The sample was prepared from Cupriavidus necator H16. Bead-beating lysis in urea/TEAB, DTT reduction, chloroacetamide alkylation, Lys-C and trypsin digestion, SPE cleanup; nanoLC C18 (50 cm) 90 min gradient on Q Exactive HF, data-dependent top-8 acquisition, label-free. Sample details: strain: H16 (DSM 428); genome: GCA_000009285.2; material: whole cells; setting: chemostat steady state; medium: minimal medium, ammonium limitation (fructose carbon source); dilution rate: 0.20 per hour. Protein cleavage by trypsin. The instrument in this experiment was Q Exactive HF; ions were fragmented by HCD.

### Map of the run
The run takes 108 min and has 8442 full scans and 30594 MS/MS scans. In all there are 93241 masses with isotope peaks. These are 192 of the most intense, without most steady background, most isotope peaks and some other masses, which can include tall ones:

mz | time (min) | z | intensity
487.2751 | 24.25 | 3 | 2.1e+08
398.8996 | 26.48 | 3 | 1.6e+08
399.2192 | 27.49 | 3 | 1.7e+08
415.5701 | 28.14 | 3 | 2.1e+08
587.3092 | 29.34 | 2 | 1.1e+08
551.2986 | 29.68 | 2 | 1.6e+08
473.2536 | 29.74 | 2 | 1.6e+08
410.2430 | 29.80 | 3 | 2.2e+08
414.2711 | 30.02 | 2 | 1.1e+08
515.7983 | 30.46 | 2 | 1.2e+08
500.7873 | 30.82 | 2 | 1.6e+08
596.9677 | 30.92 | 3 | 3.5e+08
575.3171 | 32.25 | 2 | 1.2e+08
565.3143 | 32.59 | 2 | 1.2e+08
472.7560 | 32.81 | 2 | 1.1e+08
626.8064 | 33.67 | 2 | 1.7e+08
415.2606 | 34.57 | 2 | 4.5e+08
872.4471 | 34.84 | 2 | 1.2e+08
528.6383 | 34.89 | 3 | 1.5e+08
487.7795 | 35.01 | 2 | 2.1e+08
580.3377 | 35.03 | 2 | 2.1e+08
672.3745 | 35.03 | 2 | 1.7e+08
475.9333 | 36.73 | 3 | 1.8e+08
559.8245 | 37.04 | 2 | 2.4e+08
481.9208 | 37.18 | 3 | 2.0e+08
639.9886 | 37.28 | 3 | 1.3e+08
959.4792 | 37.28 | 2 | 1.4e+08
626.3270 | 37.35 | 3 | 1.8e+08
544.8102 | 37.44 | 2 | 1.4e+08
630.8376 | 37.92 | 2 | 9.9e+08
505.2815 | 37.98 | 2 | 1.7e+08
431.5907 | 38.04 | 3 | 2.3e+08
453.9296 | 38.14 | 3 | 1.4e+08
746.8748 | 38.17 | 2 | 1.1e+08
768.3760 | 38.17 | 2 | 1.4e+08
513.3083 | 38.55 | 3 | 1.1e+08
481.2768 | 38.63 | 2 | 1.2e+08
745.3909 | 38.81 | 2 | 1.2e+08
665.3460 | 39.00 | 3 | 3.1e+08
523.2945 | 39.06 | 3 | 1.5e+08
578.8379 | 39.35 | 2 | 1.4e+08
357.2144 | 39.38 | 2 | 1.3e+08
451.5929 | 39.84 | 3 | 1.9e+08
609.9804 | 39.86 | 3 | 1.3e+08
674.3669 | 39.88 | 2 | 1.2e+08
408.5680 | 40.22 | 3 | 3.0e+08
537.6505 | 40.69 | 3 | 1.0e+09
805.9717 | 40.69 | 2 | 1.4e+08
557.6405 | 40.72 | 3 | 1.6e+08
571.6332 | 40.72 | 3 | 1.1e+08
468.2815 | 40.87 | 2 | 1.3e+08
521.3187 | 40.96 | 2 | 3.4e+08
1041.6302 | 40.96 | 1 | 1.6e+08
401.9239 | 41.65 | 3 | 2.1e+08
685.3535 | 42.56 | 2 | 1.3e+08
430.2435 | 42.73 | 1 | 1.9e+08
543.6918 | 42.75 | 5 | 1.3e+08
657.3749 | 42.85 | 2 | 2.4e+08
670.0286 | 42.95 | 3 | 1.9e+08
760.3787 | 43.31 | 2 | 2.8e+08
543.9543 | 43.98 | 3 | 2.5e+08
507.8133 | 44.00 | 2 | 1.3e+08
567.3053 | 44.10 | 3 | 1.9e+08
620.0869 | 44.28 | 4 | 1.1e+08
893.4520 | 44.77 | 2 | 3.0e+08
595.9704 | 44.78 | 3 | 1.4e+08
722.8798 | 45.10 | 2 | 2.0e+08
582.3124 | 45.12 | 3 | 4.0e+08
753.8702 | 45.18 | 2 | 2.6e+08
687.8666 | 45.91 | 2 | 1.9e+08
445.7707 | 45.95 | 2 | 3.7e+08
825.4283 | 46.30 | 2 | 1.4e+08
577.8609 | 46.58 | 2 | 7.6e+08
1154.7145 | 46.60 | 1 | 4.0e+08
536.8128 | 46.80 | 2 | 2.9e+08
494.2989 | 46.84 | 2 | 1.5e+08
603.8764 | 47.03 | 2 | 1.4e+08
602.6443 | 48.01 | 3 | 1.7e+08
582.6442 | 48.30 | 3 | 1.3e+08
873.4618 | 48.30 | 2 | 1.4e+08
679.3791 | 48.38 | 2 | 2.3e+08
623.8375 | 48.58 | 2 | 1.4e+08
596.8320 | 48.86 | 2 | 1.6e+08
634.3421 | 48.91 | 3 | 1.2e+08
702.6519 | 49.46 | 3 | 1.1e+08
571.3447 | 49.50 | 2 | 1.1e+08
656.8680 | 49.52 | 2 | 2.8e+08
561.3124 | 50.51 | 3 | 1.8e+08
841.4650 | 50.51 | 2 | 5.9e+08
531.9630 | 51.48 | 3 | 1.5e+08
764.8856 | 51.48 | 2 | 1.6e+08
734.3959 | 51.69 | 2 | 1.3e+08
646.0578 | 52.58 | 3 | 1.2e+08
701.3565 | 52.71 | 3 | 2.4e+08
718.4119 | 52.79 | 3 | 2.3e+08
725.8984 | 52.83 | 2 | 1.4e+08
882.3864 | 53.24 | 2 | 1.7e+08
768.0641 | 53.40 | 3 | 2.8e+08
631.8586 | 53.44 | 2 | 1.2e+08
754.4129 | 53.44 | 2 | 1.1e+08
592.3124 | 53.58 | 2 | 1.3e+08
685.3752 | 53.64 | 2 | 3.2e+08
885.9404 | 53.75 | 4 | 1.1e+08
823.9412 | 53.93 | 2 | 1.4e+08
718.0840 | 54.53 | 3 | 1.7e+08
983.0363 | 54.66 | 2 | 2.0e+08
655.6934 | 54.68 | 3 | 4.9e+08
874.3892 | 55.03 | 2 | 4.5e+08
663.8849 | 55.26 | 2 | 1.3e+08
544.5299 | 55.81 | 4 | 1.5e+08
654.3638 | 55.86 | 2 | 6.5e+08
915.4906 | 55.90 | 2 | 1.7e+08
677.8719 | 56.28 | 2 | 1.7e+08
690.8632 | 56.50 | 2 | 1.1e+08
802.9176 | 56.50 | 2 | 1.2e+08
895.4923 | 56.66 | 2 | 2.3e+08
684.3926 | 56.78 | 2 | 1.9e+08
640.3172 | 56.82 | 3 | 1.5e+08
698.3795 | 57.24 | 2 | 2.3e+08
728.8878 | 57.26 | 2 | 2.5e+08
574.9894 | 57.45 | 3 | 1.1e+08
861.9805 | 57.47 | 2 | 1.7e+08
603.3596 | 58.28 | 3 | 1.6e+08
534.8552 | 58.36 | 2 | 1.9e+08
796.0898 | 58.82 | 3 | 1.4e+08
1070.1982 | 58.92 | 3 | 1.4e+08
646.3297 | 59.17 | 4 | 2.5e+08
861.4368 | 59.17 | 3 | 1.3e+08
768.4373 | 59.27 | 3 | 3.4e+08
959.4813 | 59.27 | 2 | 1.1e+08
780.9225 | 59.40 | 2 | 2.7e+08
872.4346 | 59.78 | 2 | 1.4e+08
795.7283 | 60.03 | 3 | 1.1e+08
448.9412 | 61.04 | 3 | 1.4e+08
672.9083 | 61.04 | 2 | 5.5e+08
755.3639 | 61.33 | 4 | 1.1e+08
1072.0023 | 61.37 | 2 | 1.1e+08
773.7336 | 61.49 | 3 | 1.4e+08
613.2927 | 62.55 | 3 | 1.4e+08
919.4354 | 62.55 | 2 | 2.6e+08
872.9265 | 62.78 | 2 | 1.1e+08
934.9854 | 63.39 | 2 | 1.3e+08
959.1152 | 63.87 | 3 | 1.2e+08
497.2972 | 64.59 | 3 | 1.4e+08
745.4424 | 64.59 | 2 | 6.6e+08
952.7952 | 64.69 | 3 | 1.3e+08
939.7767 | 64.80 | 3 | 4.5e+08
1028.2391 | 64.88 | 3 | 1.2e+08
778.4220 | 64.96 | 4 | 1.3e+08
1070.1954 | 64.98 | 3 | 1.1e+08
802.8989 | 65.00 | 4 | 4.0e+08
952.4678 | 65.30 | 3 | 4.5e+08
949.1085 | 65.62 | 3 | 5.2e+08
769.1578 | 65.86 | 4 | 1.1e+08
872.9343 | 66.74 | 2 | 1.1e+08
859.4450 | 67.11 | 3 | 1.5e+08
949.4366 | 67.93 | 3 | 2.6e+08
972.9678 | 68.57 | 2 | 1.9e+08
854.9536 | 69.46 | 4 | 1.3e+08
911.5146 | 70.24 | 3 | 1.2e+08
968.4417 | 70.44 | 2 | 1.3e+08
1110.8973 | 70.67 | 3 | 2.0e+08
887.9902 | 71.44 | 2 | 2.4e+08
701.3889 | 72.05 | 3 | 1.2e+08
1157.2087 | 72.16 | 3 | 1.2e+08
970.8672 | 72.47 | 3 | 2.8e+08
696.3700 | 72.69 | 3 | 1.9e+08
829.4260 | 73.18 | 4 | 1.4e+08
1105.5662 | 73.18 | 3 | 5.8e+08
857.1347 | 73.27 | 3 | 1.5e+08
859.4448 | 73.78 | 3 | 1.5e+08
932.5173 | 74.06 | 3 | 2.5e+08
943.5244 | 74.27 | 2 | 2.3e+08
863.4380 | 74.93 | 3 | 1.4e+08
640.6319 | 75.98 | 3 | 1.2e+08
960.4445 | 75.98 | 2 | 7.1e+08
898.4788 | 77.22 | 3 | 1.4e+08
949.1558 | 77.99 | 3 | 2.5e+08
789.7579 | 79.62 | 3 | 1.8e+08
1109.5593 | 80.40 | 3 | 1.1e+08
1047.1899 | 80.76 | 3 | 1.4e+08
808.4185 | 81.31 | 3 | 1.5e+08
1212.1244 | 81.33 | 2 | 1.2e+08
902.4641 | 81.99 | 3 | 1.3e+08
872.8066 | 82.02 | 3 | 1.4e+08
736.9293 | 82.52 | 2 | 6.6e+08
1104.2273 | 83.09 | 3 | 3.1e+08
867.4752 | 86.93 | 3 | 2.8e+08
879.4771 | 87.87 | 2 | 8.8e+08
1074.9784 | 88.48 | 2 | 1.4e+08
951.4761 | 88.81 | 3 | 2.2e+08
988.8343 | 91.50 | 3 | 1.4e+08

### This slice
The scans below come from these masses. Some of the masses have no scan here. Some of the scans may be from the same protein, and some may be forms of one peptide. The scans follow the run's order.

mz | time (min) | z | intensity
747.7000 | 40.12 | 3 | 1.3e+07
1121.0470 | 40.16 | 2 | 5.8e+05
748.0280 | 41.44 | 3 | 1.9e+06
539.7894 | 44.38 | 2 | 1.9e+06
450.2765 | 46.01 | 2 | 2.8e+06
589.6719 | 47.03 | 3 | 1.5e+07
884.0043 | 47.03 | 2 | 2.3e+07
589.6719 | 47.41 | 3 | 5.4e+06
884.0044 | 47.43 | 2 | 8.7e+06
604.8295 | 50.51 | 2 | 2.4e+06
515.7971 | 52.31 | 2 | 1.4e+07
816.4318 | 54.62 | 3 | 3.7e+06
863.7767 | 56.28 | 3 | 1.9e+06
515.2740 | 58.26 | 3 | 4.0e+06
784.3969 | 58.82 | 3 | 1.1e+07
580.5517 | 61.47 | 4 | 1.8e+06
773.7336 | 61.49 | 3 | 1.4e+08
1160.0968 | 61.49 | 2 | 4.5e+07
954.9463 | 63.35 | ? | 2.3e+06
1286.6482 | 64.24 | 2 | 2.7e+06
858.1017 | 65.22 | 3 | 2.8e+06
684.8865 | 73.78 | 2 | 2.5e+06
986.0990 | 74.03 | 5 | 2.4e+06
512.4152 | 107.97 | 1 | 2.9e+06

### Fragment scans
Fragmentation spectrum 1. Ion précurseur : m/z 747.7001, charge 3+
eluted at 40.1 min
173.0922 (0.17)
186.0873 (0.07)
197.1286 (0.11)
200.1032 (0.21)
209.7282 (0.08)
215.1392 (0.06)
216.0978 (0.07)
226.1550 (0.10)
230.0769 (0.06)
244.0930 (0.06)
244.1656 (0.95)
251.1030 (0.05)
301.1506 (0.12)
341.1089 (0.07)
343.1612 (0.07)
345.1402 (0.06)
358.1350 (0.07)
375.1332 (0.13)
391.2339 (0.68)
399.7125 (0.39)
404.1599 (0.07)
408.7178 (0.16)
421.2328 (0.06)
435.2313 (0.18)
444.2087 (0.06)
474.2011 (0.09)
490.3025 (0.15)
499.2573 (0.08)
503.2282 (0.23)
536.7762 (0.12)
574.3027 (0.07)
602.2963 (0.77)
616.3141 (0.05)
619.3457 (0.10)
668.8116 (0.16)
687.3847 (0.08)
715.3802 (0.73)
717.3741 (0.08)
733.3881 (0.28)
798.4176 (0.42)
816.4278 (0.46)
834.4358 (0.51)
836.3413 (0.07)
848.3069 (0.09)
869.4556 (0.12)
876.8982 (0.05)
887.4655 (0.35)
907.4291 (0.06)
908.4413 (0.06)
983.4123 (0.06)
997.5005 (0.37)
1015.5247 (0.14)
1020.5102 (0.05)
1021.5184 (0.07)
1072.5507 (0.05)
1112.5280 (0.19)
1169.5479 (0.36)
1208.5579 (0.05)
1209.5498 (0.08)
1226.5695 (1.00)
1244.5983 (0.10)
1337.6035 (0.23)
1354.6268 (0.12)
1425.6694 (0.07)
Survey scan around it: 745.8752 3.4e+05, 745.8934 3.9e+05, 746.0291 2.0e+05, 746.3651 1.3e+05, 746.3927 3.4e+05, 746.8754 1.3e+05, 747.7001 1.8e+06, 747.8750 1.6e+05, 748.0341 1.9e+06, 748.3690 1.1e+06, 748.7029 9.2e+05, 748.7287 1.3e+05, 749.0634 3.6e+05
Peak labels: 173.0922 is internal TA, 186.0873 is internal QG, 197.1286 is internal LT-18, 200.1032 is internal AQ, 215.1392 is internal LT, 216.0978 is internal TN, 226.1550 is y2-18, 230.0769 is internal GGD, 244.0930 is internal NE, 244.1656 is y2, 301.1506 is internal TAQ, 343.1612 is internal NEV, 345.1402 is internal TNE, 358.1350 is internal QGGD, 375.1332 is internal C[+57.0215]DV, 391.2339 is y3, 399.7125 is b7-18^2, 404.1599 is b3, 408.7178 is b7^2, 435.2313 is b8-18^2, 444.2087 is internal TNEV, 474.2011 is internal C[+57.0215]DVV, 490.3025 is y4, 499.2573 is y8^2, 503.2282 is b4, 536.7762 is b10^2, 574.3027 is a5, 602.2963 is b5, 619.3457 is y5, 668.8116 is y12-18^2, 687.3847 is a6, 715.3802 is b6, 733.3881 is y6, 798.4176 is b7-18, 816.4278 is b7, 834.4358 is y7, 869.4556 is b8-18, 887.4655 is b8, 997.5005 is y8, 1015.5247 is b9, 1072.5507 is b10, 1112.5280 is y9, 1169.5479 is y10, 1208.5579 is y11-18, 1209.5498 is y11-17, 1226.5695 is y11, 1244.5983 is b12, 1337.6035 is y12-17, 1354.6268 is y12, 1425.6694 is y13
Suggested sequence: KC[+57.0215]DVVLTAQGGDYTNEVFPK - 0.99
From: Aspartate-semialdehyde dehydrogenase (asd, Q0K8H1)

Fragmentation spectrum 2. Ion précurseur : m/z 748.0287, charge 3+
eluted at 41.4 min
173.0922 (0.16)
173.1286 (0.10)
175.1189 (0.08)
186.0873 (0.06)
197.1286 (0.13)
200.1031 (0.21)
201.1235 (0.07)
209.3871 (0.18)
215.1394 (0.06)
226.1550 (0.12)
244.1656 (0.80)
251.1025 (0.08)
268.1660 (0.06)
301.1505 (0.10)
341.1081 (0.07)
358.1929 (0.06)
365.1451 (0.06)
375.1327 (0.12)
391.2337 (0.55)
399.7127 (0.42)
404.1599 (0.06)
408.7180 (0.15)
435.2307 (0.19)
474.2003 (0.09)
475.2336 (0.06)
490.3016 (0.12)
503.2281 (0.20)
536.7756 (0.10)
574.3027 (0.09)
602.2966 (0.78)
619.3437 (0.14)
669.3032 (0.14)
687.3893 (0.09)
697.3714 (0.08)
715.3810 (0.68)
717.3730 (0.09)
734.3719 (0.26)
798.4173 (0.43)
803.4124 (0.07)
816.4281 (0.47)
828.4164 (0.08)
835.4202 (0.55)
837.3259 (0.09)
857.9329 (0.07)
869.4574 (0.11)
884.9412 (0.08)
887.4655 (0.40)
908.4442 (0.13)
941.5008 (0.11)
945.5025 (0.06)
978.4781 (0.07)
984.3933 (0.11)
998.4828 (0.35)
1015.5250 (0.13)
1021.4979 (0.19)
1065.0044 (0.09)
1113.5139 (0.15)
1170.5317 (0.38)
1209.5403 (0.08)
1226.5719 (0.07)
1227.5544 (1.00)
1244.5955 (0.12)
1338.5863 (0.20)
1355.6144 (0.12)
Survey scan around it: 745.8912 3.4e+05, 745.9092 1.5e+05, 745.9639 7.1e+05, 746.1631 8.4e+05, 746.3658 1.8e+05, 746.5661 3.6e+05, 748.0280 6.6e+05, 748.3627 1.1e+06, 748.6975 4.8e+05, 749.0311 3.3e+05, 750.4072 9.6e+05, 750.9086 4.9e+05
Against scan 1, this peptide measures about 0.99 Da heavier. Recurring here: scan 1's b8, b9, b10^2, b12, y2, y3, y4 and y5. Moved by the same mass: scan 1's y6 to 734.3719, y7 to 835.4202, y8 to 998.4828, y9 to 1113.5139, y10 to 1170.5317.
Peak labels: 173.0922 is internal TA, 186.0873 is internal QG, 197.1286 is internal LT-18, 200.1031 is internal AQ, 215.1394 is internal LT, 226.1550 is y2-18, 244.1656 is y2, 301.1505 is internal TAQ, 358.1929 is b6^2, 375.1327 is internal C[+57.0215]DV, 391.2337 is y3, 399.7127 is b7-18^2, 404.1599 is b3, 408.7180 is b7^2, 435.2307 is b8-18^2, 474.2003 is internal C[+57.0215]DVV, 475.2336 is a4, 490.3016 is y4, 503.2281 is b4, 536.7756 is b10^2, 574.3027 is a5, 602.2966 is b5, 619.3437 is y5, 669.3032 is y12-18^2, 687.3893 is a6, 697.3714 is b6-18, 715.3810 is b6, 734.3719 is y6, 798.4173 is b7-18, 816.4281 is b7, 835.4202 is y7, 869.4574 is b8-18, 887.4655 is b8, 998.4828 is y8, 1015.5250 is b9, 1113.5139 is y9, 1170.5317 is y10, 1209.5403 is y11-18, 1227.5544 is y11, 1244.5955 is b12, 1338.5863 is y12-17, 1355.6144 is y12
Suggested sequence: KC[+57.0215]DVVLTAQGGDYTN[+0.9840]EVFPK - 0.99
From: Aspartate-semialdehyde dehydrogenase (asd, Q0K8H1)

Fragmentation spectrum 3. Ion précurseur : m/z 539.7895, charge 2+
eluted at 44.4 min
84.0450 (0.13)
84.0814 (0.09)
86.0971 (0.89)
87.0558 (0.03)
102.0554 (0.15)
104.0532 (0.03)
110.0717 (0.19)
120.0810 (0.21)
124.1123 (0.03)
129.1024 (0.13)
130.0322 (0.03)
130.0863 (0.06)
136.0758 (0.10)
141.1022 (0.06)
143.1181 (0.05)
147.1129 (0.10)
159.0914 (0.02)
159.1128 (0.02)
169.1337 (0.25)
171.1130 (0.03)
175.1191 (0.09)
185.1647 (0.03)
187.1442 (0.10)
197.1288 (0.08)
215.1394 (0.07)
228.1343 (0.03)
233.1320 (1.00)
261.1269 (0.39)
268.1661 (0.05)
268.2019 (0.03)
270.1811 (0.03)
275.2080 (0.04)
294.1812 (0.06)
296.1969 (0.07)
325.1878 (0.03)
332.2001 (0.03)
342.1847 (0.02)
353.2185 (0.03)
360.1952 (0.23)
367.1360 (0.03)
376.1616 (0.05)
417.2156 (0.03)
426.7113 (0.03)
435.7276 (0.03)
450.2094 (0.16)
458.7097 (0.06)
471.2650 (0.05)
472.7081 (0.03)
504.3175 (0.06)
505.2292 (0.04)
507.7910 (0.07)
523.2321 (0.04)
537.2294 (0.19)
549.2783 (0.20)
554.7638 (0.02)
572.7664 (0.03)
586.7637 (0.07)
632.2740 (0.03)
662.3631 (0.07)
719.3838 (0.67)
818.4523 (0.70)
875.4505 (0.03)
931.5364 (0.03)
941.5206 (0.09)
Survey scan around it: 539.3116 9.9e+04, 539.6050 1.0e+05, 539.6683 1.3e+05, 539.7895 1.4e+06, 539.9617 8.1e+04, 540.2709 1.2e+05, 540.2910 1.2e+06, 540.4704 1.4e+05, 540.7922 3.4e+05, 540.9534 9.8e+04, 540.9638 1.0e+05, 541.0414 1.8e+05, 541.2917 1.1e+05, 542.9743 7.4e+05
Peak labels: 86.0971 is imm(L/I), 104.0532 is imm(M), 143.1181 is internal GL-28, 159.0914 is imm(W), 171.1130 is internal GL, 175.1191 is y1, 197.1288 is b2-64, 233.1320 is a2, 261.1269 is b2, 270.1811 is internal IVG, 296.1969 is b3-64, 332.2001 is a3, 342.1847 is b3-18, 353.2185 is b4-64, 360.1952 is b3, 376.1616 is y2-17, 417.2156 is b4, 450.2094 is y3, 507.7910 is parent-64^2, 549.2783 is y4, 662.3631 is y5, 719.3838 is y6, 818.4523 is y7, 931.5364 is y8
Suggested sequence: M[+15.9949]IVGLVGW[+31.9898]R - 0.90
From: Aspartate-semialdehyde dehydrogenase (asd, Q0K8H1)

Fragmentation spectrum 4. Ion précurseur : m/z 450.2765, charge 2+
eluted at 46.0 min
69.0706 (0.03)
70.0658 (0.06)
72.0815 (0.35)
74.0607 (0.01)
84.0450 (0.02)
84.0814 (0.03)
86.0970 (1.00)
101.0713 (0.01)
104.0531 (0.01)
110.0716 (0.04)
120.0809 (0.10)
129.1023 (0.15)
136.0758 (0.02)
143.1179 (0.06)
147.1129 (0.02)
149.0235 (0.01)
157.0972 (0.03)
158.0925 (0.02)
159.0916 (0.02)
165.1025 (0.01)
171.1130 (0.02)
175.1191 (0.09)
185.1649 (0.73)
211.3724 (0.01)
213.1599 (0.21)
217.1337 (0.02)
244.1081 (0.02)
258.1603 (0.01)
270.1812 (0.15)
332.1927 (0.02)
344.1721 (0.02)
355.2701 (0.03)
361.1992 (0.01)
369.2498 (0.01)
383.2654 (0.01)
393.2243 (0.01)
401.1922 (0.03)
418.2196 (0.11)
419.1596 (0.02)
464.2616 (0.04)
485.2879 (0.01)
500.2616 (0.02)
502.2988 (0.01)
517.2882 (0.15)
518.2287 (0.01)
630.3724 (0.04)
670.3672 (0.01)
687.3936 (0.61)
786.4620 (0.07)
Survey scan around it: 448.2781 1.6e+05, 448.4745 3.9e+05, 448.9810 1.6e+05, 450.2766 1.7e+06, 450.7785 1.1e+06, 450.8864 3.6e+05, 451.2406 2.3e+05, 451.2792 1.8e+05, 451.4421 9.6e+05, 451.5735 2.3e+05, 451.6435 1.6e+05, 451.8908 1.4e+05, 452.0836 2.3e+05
Peak labels: 72.0815 is imm(V), 86.0970 is imm(L/I), 129.1023 is internal VG-28, 143.1179 is internal GL-28, 157.0972 is internal VG, 158.0925 is y1-17, 159.0916 is imm(W), 171.1130 is internal GL, 175.1191 is y1, 185.1649 is a2, 213.1599 is b2, 244.1081 is internal GW, 270.1812 is b3, 344.1721 is y2-17, 355.2701 is a4, 361.1992 is y2, 369.2498 is internal VGLV, 383.2654 is b4, 401.1922 is y3-17, 418.2196 is y3, 500.2616 is y4-17, 517.2882 is y4, 630.3724 is y5, 670.3672 is y6-17, 687.3936 is y6, 786.4620 is y7
Suggested sequence: IVGLVGWR - 0.99
From: Aspartate-semialdehyde dehydrogenase (asd, Q0K8H1)

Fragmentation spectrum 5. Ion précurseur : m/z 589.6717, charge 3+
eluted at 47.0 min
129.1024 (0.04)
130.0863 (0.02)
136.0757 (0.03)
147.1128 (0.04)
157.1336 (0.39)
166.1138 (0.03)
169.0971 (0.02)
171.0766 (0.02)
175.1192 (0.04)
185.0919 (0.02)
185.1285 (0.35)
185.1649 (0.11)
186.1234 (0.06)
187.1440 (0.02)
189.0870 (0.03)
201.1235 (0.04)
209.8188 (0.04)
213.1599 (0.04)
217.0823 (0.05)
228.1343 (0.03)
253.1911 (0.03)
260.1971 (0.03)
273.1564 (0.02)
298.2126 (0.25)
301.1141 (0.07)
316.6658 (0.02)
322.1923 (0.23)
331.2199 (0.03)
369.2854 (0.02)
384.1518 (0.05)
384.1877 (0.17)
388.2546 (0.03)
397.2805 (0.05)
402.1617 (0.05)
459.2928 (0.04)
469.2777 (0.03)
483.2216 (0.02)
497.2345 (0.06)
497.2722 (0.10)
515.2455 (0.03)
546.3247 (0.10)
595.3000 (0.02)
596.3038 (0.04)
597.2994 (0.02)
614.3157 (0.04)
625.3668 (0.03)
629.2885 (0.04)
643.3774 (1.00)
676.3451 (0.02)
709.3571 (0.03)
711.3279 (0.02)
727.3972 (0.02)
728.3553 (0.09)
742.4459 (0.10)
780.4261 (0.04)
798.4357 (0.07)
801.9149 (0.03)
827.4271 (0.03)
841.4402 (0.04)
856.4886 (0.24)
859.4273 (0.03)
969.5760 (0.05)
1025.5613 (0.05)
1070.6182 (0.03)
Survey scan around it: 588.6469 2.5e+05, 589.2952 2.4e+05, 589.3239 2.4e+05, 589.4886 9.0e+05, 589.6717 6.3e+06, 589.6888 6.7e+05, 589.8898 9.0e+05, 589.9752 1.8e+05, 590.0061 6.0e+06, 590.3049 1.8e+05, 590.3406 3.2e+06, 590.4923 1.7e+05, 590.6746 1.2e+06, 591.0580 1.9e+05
Peak labels: 129.1024 is y1-18, 130.0863 is y1-17, 147.1128 is y1, 157.1336 is a2, 185.0919 is internal PS, 185.1285 is b2, 185.1649 is internal LV-28, 213.1599 is internal LV, 228.1343 is internal LN, 260.1971 is y2, 298.2126 is b3, 301.1141 is internal N[+0.9840]GQ, 322.1923 is y6^2, 369.2854 is a4, 384.1877 is internal PSAQ, 388.2546 is y3, 397.2805 is b4, 402.1617 is internal N[+0.9840]GQT, 459.2928 is y4, 497.2722 is internal PSAQI, 546.3247 is y5, 625.3668 is y6-18, 643.3774 is y6, 742.4459 is y7, 780.4261 is b8-18, 798.4357 is b8, 856.4886 is y8, 969.5760 is y9, 1025.5613 is b10, 1070.6182 is y10
Suggested sequence: AILVN[+0.9840]GQTLNVPSAQIK - 0.95
From: Small ribosomal subunit protein uS4 (rpsD, Q0K644)

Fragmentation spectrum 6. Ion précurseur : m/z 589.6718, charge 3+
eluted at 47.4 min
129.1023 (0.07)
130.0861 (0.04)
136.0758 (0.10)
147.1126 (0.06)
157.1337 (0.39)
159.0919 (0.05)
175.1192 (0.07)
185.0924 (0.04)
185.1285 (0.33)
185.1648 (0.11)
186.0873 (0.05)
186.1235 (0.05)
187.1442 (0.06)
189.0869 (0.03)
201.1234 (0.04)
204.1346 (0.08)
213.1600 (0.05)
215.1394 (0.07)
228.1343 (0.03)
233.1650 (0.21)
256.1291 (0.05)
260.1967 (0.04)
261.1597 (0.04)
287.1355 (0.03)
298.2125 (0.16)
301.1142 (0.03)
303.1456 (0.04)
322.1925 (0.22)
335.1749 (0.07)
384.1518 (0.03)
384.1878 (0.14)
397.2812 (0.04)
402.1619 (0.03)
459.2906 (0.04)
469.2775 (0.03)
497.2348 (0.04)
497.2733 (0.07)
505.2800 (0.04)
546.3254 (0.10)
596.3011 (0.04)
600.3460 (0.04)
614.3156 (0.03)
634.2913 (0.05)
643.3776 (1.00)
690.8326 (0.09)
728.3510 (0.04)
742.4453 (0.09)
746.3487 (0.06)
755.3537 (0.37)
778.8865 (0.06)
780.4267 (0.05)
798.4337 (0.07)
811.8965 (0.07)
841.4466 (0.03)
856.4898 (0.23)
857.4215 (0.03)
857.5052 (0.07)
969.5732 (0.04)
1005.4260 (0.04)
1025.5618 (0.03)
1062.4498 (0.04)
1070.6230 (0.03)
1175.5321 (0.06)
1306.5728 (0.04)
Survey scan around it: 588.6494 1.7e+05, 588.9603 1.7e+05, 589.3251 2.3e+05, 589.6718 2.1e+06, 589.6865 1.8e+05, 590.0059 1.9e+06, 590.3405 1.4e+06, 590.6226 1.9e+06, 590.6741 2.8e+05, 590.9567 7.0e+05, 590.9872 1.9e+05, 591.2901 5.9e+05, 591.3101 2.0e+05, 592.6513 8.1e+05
The same precursor as scan 5 and at about the same time. The peaks in common include scan 5's y4, y5, y6, y6^2, y7, y8, y9 and y10.
Peak labels: 129.1023 is y1-18, 130.0861 is y1-17, 147.1126 is y1, 157.1337 is a2, 185.0924 is internal PS, 185.1285 is b2, 185.1648 is internal LV-28, 186.0873 is internal GQ, 187.1442 is internal TL-28, 213.1600 is internal LV, 215.1394 is internal TL, 228.1343 is internal LN, 256.1291 is internal PSA, 260.1967 is y2, 287.1355 is internal GQT, 298.2125 is b3, 301.1142 is internal N[+0.9840]GQ, 322.1925 is y6^2, 384.1878 is internal PSAQ, 397.2812 is b4, 402.1619 is internal N[+0.9840]GQT, 459.2906 is y4, 497.2733 is internal PSAQI, 546.3254 is y5, 643.3776 is y6, 742.4453 is y7, 780.4267 is b8-18, 798.4337 is b8, 856.4898 is y8, 969.5732 is y9, 1025.5618 is b10, 1070.6230 is y10
Suggested sequence: AILVN[+0.9840]GQTLNVPSAQIK - 0.98
From: Small ribosomal subunit protein uS4 (rpsD, Q0K644)

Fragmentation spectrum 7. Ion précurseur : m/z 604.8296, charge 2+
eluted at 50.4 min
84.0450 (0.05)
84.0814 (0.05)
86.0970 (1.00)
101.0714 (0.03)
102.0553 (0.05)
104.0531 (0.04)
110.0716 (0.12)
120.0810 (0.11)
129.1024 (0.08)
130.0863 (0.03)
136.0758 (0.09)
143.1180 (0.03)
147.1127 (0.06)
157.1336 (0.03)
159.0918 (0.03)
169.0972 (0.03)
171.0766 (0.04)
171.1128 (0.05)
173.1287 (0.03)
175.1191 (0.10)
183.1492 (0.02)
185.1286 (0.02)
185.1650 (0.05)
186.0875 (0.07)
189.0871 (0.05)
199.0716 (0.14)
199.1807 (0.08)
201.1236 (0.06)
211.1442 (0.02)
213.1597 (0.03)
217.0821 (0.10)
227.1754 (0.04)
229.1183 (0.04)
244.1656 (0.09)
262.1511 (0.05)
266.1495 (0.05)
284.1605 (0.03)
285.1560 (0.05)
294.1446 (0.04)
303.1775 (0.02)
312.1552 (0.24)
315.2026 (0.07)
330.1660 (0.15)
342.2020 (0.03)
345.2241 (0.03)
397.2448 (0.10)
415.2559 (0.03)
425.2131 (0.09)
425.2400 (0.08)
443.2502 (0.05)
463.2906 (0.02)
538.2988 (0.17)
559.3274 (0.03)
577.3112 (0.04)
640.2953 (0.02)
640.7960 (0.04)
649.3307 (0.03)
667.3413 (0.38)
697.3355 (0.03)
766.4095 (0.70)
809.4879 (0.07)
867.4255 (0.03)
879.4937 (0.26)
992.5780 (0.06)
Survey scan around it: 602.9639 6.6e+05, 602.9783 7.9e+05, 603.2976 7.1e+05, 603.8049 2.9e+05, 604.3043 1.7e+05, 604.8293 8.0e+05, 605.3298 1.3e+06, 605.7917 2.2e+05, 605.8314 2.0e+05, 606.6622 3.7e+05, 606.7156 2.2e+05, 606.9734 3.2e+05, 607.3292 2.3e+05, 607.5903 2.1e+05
Peak labels: 84.0450 is imm(E-18), 86.0970 is imm(L/I), 102.0553 is a1, 136.0758 is imm(Y), 173.1287 is internal SL-28, 175.1191 is y1, 185.1650 is internal IV-28, 189.0871 is a2, 199.0716 is b2-18, 199.1807 is internal LI-28, 201.1236 is internal SL, 213.1597 is internal IV, 217.0821 is b2, 227.1754 is internal LI, 229.1183 is internal VE, 262.1511 is y2, 312.1552 is b3-18, 330.1660 is b3, 342.2020 is internal IVE, 415.2559 is a4, 425.2131 is y3, 425.2400 is b4-18, 443.2502 is b4, 538.2988 is y4, 649.3307 is y5-18, 667.3413 is y5, 766.4095 is y6, 879.4937 is y7, 992.5780 is y8
Suggested sequence: ESLIVELYSR - 0.99
From: Small ribosomal subunit protein uS4 (rpsD, Q0K644)

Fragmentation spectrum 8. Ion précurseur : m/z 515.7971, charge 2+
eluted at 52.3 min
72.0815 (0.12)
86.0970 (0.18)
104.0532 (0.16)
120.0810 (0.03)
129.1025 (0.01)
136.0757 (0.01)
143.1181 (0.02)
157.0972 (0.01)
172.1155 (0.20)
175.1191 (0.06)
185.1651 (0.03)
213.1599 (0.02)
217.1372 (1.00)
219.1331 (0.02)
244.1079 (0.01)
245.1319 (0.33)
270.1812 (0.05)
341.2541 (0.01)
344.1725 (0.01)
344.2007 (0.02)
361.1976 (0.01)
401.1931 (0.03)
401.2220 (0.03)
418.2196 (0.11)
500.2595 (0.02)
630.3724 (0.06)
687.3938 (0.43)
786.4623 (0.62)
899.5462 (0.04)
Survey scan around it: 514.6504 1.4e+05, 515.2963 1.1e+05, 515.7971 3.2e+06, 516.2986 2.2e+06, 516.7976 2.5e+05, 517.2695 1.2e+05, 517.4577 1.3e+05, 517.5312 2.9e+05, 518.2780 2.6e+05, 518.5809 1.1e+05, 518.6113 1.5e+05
Compared with scan 4, this peptide measures about 131.04 Da heavier. Recurring here: that scan's y1, y2, y3, y5, y6 and y7. Moved by the same mass: scan 4's b2 to 344.2007 (b3 here), b3 to 401.2220 (b4 here).
Peak labels: 72.0815 is imm(V), 86.0970 is imm(L/I), 104.0532 is imm(M), 129.1025 is internal VG-28, 157.0972 is internal VG, 175.1191 is y1, 185.1651 is internal IV-28, 213.1599 is internal IV, 217.1372 is a2, 244.1079 is internal GW, 245.1319 is b2, 270.1812 is internal IVG, 344.1725 is y2-17, 344.2007 is b3, 361.1976 is y2, 401.1931 is y3-17, 401.2220 is b4, 418.2196 is y3, 500.2595 is y4-17, 630.3724 is y5, 687.3938 is y6, 786.4623 is y7, 899.5462 is y8
Suggested sequence: MIVGLVGWR - 0.99
From: Aspartate-semialdehyde dehydrogenase (asd, Q0K8H1)

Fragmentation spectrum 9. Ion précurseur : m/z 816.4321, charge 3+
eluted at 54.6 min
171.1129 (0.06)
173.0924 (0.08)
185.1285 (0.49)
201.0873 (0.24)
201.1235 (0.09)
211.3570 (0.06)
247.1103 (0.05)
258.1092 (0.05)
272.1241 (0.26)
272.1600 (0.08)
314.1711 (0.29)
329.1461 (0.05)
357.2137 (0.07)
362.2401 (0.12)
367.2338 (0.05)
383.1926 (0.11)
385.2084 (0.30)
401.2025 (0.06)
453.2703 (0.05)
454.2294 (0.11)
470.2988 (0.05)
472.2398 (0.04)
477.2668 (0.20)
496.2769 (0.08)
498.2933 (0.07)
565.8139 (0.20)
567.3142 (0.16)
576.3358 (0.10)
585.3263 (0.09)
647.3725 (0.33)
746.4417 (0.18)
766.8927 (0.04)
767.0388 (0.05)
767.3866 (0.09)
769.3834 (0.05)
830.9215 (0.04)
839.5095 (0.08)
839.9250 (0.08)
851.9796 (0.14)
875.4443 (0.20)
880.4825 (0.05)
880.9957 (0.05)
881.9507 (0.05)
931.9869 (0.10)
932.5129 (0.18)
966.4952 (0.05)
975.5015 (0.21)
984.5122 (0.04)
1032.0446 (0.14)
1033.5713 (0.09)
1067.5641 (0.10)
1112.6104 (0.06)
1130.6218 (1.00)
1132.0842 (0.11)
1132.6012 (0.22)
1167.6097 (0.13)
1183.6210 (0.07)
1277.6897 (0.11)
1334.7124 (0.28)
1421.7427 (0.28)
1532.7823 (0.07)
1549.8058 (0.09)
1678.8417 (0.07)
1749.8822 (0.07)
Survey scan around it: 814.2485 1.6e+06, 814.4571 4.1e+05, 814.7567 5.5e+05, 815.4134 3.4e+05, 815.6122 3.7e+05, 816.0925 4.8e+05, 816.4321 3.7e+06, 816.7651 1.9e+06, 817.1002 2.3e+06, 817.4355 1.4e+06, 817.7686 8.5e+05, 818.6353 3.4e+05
Peak labels: 171.1129 is internal VA, 173.0924 is internal AE-28, 185.1285 is b2, 201.0873 is internal AE, 201.1235 is internal LS, 258.1092 is internal EQ, 272.1241 is internal AEA, 272.1600 is internal ALS, 314.1711 is b3, 329.1461 is internal AEQ, 357.2137 is a4, 362.2401 is y3, 385.2084 is b4, 401.2025 is internal EALS, 470.2988 is a5, 477.2668 is y4, 498.2933 is b5, 565.8139 is y10^2, 567.3142 is b6-18, 576.3358 is y5, 585.3263 is b6, 647.3725 is y6, 746.4417 is y7, 766.8927 is y14-17^2, 830.9215 is y15-18^2, 839.9250 is y15^2, 875.4443 is y16^2, 880.4825 is b9-18, 931.9869 is y17^2, 932.5129 is y8, 966.4952 is y18-18^2, 975.5015 is y18^2, 1032.0446 is y19^2, 1033.5713 is y9, 1067.5641 is y20^2, 1112.6104 is y10-18, 1130.6218 is y10, 1132.0842 is y21^2, 1167.6097 is y22^2, 1277.6897 is y11, 1334.7124 is y12, 1421.7427 is y13, 1532.7823 is y14-17, 1549.8058 is y14, 1678.8417 is y15, 1749.8822 is y16
Suggested sequence: IAEALSLAEQSGFPTWVAVDSKK - 0.99
From: Small ribosomal subunit protein uS4 (rpsD, Q0K644)

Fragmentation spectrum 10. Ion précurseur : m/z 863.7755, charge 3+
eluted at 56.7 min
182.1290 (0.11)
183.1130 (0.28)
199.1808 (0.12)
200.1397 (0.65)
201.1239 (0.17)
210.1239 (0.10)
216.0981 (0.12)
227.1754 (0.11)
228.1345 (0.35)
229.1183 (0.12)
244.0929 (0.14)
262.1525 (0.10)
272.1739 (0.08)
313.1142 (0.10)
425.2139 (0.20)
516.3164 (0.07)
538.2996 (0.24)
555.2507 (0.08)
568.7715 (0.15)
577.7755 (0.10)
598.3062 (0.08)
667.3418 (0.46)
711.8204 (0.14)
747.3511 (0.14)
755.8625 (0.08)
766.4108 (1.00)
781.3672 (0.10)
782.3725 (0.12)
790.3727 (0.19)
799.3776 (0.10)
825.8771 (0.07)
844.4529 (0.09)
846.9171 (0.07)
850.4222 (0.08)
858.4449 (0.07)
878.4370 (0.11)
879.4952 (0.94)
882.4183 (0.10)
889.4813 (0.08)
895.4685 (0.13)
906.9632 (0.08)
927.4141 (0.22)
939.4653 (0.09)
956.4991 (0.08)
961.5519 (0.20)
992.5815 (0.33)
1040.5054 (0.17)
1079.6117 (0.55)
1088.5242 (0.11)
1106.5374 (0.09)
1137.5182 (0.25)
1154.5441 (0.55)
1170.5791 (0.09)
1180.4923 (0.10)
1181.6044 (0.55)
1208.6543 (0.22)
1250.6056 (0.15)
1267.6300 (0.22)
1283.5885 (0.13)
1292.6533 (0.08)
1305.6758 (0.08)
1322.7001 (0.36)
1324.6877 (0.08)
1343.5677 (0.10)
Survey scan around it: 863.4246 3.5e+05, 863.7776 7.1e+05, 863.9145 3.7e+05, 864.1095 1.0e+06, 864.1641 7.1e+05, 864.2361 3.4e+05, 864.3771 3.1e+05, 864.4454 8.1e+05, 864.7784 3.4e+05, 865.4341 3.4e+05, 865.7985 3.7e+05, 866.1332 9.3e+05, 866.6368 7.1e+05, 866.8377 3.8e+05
Relative to scan 7, the neutral mass is about 1380.66 Da heavier. Shared peaks include that scan's y2, y3, y4, y6, y7 and y8.
Peak labels: 183.1130 is internal IS-18, 199.1808 is internal LI-28, 200.1397 is a2, 201.1239 is internal IS, 210.1239 is b2-18, 216.0981 is internal NE-28, 227.1754 is internal LI, 228.1345 is b2, 229.1183 is internal DI, 244.0929 is internal NE, 262.1525 is y2, 425.2139 is y3, 538.2996 is y4, 555.2507 is internal PDRAD, 568.7715 is b11-18^2, 577.7755 is b11^2, 747.3511 is b14-17^2, 755.8625 is b14^2, 766.4108 is y6, 782.3725 is b7, 790.3727 is b15-18^2, 799.3776 is b15^2, 846.9171 is b16-18^2, 878.4370 is b8-17, 879.4952 is y7, 895.4685 is b8, 992.5815 is y8, 1079.6117 is y9, 1137.5182 is b11-17, 1154.5441 is b11, 1181.6044 is y21^2, 1208.6543 is y10, 1250.6056 is b12-17, 1267.6300 is b12, 1305.6758 is y11-17, 1322.7001 is y11
Suggested sequence: QVPDRADISGDINESLIVELYSR - 0.99
From: Small ribosomal subunit protein uS4 (rpsD, Q0K644)

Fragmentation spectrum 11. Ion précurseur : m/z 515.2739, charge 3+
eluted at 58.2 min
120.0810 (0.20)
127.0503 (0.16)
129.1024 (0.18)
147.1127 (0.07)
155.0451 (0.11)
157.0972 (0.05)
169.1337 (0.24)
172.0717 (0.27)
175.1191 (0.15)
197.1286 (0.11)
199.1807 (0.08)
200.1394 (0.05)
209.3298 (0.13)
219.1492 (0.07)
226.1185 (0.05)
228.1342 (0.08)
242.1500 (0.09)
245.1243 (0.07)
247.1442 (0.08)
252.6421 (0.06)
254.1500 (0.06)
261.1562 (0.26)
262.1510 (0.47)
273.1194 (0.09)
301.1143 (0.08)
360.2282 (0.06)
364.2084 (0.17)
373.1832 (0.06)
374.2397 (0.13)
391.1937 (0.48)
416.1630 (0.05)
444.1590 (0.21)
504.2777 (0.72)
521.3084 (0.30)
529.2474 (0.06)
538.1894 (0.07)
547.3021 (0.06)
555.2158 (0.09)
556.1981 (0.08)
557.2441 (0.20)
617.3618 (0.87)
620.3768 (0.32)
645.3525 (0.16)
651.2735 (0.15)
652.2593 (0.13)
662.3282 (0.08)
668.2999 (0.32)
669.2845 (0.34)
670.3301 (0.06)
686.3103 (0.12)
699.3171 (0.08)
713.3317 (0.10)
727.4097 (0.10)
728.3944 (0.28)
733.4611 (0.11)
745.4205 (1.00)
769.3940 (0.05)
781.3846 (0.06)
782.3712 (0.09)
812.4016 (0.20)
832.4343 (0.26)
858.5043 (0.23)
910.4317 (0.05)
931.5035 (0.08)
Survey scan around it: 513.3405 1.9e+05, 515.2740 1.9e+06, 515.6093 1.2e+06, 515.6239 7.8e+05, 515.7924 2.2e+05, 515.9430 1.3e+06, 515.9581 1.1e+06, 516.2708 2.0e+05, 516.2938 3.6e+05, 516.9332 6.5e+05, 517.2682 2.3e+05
Peak labels: 155.0451 is b2-17, 172.0717 is b2, 175.1191 is y1, 200.1394 is internal NL-28, 228.1342 is internal NL, 242.1500 is internal LQ, 245.1243 is a3, 252.6421 is y4^2, 262.1510 is y2, 273.1194 is b3, 301.1143 is internal GEN, 364.2084 is y6-18^2, 373.1832 is y3-18, 391.1937 is y3, 504.2777 is y4, 555.2158 is b6-18, 556.1981 is b6-17, 617.3618 is y5, 668.2999 is b7-18, 669.2845 is b7-17, 686.3103 is b7, 727.4097 is y6-18, 728.3944 is y6-17, 745.4205 is y6, 781.3846 is b8-18, 782.3712 is b8-17, 858.5043 is y7, 910.4317 is b9-17
Suggested sequence: GNTGENLLQLLESR - 0.99
From: Small ribosomal subunit protein uS4 (rpsD, Q0K644)

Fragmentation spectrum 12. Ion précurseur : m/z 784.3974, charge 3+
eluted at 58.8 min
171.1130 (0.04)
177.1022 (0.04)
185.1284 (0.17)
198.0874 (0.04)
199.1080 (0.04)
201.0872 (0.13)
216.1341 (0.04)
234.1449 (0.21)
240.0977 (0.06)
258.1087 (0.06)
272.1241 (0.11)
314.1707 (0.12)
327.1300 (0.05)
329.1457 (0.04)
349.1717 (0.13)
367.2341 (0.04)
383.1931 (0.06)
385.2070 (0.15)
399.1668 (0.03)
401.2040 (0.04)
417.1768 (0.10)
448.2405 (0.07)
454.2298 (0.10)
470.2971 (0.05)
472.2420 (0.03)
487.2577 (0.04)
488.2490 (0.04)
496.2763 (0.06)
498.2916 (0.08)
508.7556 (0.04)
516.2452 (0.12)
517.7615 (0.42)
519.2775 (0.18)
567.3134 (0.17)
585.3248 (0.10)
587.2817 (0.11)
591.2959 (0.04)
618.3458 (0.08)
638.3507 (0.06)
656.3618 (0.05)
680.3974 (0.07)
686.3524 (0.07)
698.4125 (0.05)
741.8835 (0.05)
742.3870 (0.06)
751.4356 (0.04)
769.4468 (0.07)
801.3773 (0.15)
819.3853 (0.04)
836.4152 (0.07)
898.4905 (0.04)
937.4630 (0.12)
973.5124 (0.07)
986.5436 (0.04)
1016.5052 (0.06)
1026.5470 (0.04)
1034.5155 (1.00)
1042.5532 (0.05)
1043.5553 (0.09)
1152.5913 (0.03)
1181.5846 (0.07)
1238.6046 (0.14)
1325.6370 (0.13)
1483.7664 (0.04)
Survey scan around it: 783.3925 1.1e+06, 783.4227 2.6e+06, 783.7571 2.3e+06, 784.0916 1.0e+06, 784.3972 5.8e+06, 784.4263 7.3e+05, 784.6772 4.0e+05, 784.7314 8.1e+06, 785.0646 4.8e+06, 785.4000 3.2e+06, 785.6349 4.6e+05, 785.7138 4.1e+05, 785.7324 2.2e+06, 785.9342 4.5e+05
Against scan 9, this peptide measures about 96.10 Da lighter. The peaks in common include that scan's b2, b3, b4, b5 and b6. Shifted by that mass, divided by the ion's charge: that scan's y8 to 836.4152 (y7 here), y9 to 937.4630 (y8 here), y10 to 1034.5155 (y9 here), y10^2 to 517.7615 (y9^2 here), y11 to 1181.5846 (y10 here).
Peak labels: 171.1130 is internal VA, 185.1284 is b2, 199.1080 is internal PT, 201.0872 is internal AE, 216.1341 is y2-18, 234.1449 is y2, 240.0977 is internal EQ-18, 258.1087 is internal EQ, 272.1241 is internal AEA, 314.1707 is b3, 329.1457 is internal AEQ, 349.1717 is y3, 385.2070 is b4, 399.1668 is internal PTW[+31.9898]-18, 401.2040 is internal EALS, 417.1768 is internal PTW[+31.9898], 448.2405 is y4, 470.2971 is a5, 488.2490 is internal W[+31.9898]VAV, 498.2916 is b5, 508.7556 is y9-18^2, 516.2452 is internal PTW[+31.9898]V, 517.7615 is y9^2, 519.2775 is y5, 567.3134 is b6-18, 585.3248 is b6, 587.2817 is internal PTW[+31.9898]VA, 591.2959 is y10^2, 618.3458 is y6, 680.3974 is b7-18, 686.3524 is internal PTW[+31.9898]VAV, 698.4125 is b7, 751.4356 is b8-18, 769.4468 is b8, 819.3853 is y7-17, 836.4152 is y7, 898.4905 is b9, 937.4630 is y8, 1016.5052 is y9-18, 1026.5470 is b10, 1034.5155 is y9, 1152.5913 is b12-18, 1181.5846 is y10, 1238.6046 is y11, 1325.6370 is y12
Suggested sequence: IAEALSLAEQSGFPTW[+31.9898]VAVDSK - 0.90
From: Small ribosomal subunit protein uS4 (rpsD, Q0K644)

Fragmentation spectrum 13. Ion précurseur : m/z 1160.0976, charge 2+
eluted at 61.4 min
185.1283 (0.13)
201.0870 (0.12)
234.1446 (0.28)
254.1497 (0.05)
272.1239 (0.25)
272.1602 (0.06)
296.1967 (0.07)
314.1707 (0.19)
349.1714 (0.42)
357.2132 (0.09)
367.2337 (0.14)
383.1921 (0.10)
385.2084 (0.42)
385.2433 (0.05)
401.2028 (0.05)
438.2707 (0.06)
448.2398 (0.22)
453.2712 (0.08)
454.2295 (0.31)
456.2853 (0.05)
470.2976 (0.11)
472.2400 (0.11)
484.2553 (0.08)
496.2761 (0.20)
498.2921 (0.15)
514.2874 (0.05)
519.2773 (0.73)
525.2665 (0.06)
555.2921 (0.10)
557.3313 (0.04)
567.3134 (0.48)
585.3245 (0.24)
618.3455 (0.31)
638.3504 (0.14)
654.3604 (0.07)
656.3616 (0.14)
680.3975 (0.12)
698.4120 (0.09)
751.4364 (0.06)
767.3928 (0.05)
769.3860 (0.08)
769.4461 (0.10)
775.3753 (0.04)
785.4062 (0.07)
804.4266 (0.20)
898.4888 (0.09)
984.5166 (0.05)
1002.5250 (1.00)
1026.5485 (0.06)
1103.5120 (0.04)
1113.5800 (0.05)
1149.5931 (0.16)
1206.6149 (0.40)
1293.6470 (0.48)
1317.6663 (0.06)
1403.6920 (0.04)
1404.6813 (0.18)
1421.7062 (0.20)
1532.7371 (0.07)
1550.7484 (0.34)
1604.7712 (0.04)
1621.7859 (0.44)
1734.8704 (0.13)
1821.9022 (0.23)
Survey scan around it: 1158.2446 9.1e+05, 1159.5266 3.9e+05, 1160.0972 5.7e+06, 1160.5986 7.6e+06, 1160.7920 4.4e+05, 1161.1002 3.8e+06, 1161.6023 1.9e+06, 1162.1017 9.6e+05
Against scan 12, this peptide measures about 31.99 Da lighter. The peaks in common include scan 12's b8, b9, b10, y2, y3, y4, y5 and y6. Shifted by that mass: that scan's y7 to 804.4266, y9 to 1002.5250, y10 to 1149.5931, y11 to 1206.6149, y12 to 1293.6470.
Peak labels: 185.1283 is b2, 201.0870 is internal AE, 234.1446 is y2, 254.1497 is internal ALS-18, 272.1239 is internal AEA, 272.1602 is internal ALS, 314.1707 is b3, 349.1714 is y3, 357.2132 is a4, 385.2084 is b4, 385.2433 is internal ALSL, 401.2028 is internal EALS, 448.2398 is y4, 470.2976 is a5, 484.2553 is internal PTWV, 498.2921 is b5, 519.2773 is y5, 555.2921 is internal PTWVA, 557.3313 is a6, 567.3134 is b6-18, 585.3245 is b6, 618.3455 is y6, 654.3604 is internal PTWVAV, 680.3975 is b7-18, 698.4120 is b7, 751.4364 is b8-18, 769.4461 is b8, 804.4266 is y7, 898.4888 is b9, 984.5166 is y9-18, 1002.5250 is y9, 1026.5485 is b10, 1113.5800 is b11, 1149.5931 is y10, 1206.6149 is y11, 1293.6470 is y12, 1317.6663 is b13, 1403.6920 is y13-18, 1404.6813 is y13-17, 1421.7062 is y13, 1532.7371 is y14-18, 1550.7484 is y14, 1604.7712 is y15-17, 1621.7859 is y15, 1734.8704 is y16, 1821.9022 is y17
Suggested sequence: IAEALSLAEQSGFPTWVAVDSK - 0.99
From: Small ribosomal subunit protein uS4 (rpsD, Q0K644)

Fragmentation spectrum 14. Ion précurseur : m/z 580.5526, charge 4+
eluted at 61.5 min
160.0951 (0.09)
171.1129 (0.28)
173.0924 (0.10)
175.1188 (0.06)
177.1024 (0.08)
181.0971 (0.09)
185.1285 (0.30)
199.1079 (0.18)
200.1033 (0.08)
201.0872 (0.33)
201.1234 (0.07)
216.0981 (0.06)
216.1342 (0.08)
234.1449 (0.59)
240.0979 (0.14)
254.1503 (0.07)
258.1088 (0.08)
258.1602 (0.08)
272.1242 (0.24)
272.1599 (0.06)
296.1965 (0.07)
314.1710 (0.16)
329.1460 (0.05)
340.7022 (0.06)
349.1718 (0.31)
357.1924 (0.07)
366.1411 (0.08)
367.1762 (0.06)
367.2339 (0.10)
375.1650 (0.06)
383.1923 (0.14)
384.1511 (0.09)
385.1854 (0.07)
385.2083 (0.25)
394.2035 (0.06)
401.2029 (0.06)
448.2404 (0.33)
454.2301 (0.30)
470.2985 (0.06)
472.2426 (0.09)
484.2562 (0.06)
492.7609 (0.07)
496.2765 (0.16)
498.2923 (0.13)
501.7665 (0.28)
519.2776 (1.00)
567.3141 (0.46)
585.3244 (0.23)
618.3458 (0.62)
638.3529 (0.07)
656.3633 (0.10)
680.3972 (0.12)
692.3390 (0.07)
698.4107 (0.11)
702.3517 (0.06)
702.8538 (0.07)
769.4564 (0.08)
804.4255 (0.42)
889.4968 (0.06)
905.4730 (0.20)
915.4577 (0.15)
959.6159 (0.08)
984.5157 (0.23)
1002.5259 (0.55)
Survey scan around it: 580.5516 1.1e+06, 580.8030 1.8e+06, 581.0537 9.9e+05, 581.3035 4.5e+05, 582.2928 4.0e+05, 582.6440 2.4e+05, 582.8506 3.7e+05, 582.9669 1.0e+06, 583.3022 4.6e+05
The same neutral mass as scan 13, at another charge and at about the same time. Recurring here: that scan's b7, y2, y3, y4, y5, y6, y7 and y9.
Peak labels: 171.1129 is internal VA, 173.0924 is internal AE-28, 181.0971 is internal PT-18, 185.1285 is b2, 199.1079 is internal PT, 201.0872 is internal AE, 201.1234 is internal LS, 216.0981 is internal QS, 216.1342 is y2-18, 234.1449 is y2, 240.0979 is internal EQ-18, 254.1503 is internal ALS-18, 258.1088 is internal EQ, 272.1242 is internal AEA, 272.1599 is internal ALS, 314.1710 is b3, 329.1460 is internal AEQ, 349.1718 is y3, 357.1924 is internal WVA, 367.1762 is internal PTW-18, 385.1854 is internal PTW, 385.2083 is b4, 394.2035 is y7-17^2, 401.2029 is internal EALS, 448.2404 is y4, 470.2985 is a5, 484.2562 is internal PTWV, 492.7609 is y9-18^2, 498.2923 is b5, 501.7665 is y9^2, 519.2776 is y5, 567.3141 is b6-18, 585.3244 is b6, 618.3458 is y6, 680.3972 is b7-18, 698.4107 is b7, 702.3517 is y13-18^2, 702.8538 is y13-18^2 M+1, 804.4255 is y7, 905.4730 is y8, 984.5157 is y9-18, 1002.5259 is y9
Suggested sequence: IAEALSLAEQSGFPTWVAVDSK - 0.99
From: Small ribosomal subunit protein uS4 (rpsD, Q0K644)

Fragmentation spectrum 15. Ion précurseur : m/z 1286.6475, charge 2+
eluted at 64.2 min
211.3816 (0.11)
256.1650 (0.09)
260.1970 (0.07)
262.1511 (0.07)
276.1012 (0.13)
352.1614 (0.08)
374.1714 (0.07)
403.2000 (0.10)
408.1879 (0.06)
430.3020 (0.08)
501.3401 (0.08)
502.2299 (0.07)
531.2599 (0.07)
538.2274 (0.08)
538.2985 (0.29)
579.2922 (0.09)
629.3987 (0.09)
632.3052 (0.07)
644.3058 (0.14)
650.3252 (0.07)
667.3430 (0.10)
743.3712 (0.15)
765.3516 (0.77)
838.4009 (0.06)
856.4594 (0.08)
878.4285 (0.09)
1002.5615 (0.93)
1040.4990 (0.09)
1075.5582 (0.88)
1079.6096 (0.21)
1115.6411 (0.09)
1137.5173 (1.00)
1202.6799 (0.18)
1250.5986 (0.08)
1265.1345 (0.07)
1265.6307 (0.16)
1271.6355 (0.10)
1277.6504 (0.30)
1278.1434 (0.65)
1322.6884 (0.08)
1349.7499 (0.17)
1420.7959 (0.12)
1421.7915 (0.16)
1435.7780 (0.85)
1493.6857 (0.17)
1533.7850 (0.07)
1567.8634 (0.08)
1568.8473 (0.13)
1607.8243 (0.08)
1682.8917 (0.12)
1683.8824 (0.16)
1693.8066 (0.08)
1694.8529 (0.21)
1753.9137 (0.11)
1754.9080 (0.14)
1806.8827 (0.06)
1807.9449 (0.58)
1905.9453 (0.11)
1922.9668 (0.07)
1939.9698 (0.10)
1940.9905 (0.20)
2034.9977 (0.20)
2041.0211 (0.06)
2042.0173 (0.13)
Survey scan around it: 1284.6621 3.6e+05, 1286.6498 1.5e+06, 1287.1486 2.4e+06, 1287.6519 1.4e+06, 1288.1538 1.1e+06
Compared with scan 10, this peptide measures about 17.02 Da lighter. The peaks in common include that scan's y2, y4, y9 and y11. Shifted by that mass: that scan's b7 to 765.3516, b8 to 878.4285, b11 to 1137.5173, b12 to 1250.5986.
Peak labels: 262.1511 is y2, 408.1879 is y3-17, 538.2985 is y4, 579.2922 is b5, 650.3252 is b6, 667.3430 is y5, 765.3516 is b7, 838.4009 is b16-18^2, 878.4285 is b8, 1075.5582 is y19^2, 1079.6096 is y9, 1137.5173 is b11, 1250.5986 is b12, 1277.6504 is parent-18^2, 1278.1434 is parent-17^2, 1322.6884 is y11, 1435.7780 is y12, 1493.6857 is b14, 1533.7850 is y13-17, 1607.8243 is y14, 1693.8066 is b16, 1694.8529 is y15, 1806.8827 is b17, 1807.9449 is y16, 1905.9453 is b18, 1922.9668 is y17, 2034.9977 is b19
Suggested sequence: [-17.0265]-QVPDRADISGDINESLIVELYSR - 0.99
From: Small ribosomal subunit protein uS4 (rpsD, Q0K644)

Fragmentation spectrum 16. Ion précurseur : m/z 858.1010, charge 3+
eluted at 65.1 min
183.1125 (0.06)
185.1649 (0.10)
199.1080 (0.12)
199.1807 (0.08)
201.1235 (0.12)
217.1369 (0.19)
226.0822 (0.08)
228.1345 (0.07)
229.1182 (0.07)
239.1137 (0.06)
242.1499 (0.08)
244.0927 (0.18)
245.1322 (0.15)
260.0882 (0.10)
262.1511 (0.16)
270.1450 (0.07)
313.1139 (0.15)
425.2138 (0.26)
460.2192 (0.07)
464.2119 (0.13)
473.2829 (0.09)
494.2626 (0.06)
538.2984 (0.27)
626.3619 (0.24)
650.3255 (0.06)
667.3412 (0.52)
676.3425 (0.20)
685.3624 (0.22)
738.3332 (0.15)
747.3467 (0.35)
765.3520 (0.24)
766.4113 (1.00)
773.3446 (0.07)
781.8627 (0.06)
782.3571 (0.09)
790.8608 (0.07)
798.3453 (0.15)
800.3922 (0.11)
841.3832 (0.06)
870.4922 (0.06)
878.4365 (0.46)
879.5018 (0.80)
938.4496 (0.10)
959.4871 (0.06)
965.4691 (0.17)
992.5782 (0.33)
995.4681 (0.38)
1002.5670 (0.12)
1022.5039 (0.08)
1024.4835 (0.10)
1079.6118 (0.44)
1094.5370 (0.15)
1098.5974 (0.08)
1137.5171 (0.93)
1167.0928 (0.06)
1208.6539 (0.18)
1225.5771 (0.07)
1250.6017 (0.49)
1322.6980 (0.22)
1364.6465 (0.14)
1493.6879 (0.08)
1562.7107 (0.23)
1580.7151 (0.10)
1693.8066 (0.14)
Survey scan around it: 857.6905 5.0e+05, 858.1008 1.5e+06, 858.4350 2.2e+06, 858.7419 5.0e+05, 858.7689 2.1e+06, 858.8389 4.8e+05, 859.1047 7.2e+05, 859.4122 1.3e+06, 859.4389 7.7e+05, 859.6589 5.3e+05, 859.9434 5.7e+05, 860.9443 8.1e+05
The same neutral mass as scan 15, at another charge. The peaks in common include that scan's b12, b14, b16, y2, y4, y5, y9 and y11.
Peak labels: 183.1125 is a2, 201.1235 is internal IS, 226.0822 is internal NE-18, 228.1345 is internal IN, 229.1182 is internal DI, 244.0927 is internal NE, 260.0882 is internal SGD, 262.1511 is y2, 425.2138 is y3, 538.2984 is y4, 650.3255 is b6, 667.3412 is y5, 747.3467 is b14^2, 765.3520 is b7, 766.4113 is y6, 781.8627 is b15-18^2, 782.3571 is b15-17^2, 790.8608 is b15^2, 878.4365 is b8, 879.5018 is y7, 965.4691 is b9, 992.5782 is y8, 1079.6118 is y9, 1137.5171 is b11, 1208.6539 is y10, 1250.6017 is b12, 1322.6980 is y11, 1364.6465 is b13, 1493.6879 is b14, 1562.7107 is b15-18, 1580.7151 is b15, 1693.8066 is b16
Suggested sequence: [-17.0265]-QVPDRADISGDINESLIVELYSR - 0.99
From: Small ribosomal subunit protein uS4 (rpsD, Q0K644)

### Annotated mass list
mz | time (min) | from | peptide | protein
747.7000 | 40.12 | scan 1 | KC[+57.0215]DVVLTAQGGDYTNEVFPK | asd
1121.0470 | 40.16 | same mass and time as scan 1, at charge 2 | KC[+57.0215]DVVLTAQGGDYTNEVFPK | asd
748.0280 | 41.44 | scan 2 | KC[+57.0215]DVVLTAQGGDYTN[+0.9840]EVFPK | asd
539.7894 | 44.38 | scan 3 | M[+15.9949]IVGLVGW[+31.9898]R | asd
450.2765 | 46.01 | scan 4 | IVGLVGWR | asd
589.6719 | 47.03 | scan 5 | AILVN[+0.9840]GQTLNVPSAQIK | rpsD
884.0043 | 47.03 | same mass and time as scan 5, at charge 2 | AILVN[+0.9840]GQTLNVPSAQIK | rpsD
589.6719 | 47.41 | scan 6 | AILVN[+0.9840]GQTLNVPSAQIK | rpsD
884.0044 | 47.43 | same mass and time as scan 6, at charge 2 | AILVN[+0.9840]GQTLNVPSAQIK | rpsD
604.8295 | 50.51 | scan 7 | ESLIVELYSR | rpsD
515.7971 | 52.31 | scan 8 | MIVGLVGWR | asd
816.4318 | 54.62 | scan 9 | IAEALSLAEQSGFPTWVAVDSKK | rpsD
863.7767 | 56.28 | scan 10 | QVPDRADISGDINESLIVELYSR | rpsD
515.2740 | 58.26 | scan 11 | GNTGENLLQLLESR | rpsD
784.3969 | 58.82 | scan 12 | IAEALSLAEQSGFPTW[+31.9898]VAVDSK | rpsD
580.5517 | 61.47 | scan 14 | IAEALSLAEQSGFPTWVAVDSK | rpsD
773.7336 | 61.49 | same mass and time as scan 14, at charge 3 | IAEALSLAEQSGFPTWVAVDSK | rpsD
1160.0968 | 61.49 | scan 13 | IAEALSLAEQSGFPTWVAVDSK | rpsD
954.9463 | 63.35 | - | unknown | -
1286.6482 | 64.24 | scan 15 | [-17.0265]-QVPDRADISGDINESLIVELYSR | rpsD
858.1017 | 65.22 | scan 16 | [-17.0265]-QVPDRADISGDINESLIVELYSR | rpsD
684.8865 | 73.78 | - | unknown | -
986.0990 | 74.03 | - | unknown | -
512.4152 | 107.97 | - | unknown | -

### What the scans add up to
- Scans 1, 2, 3, 4 and 8: 3 peptides of Aspartate-semialdehyde dehydrogenase (asd, Q0K8H1). These scans cover residues 1-9 and 64-83 of its 378 residues.
- Scans 5, 6, 7, 9, 10, 11, 12, 13, 14, 15 and 16: 6 peptides of Small ribosomal subunit protein uS4 (rpsD, Q0K644). These scans cover residues 85-98, 123-139, 156-178 and 185-207 of its 207 residues.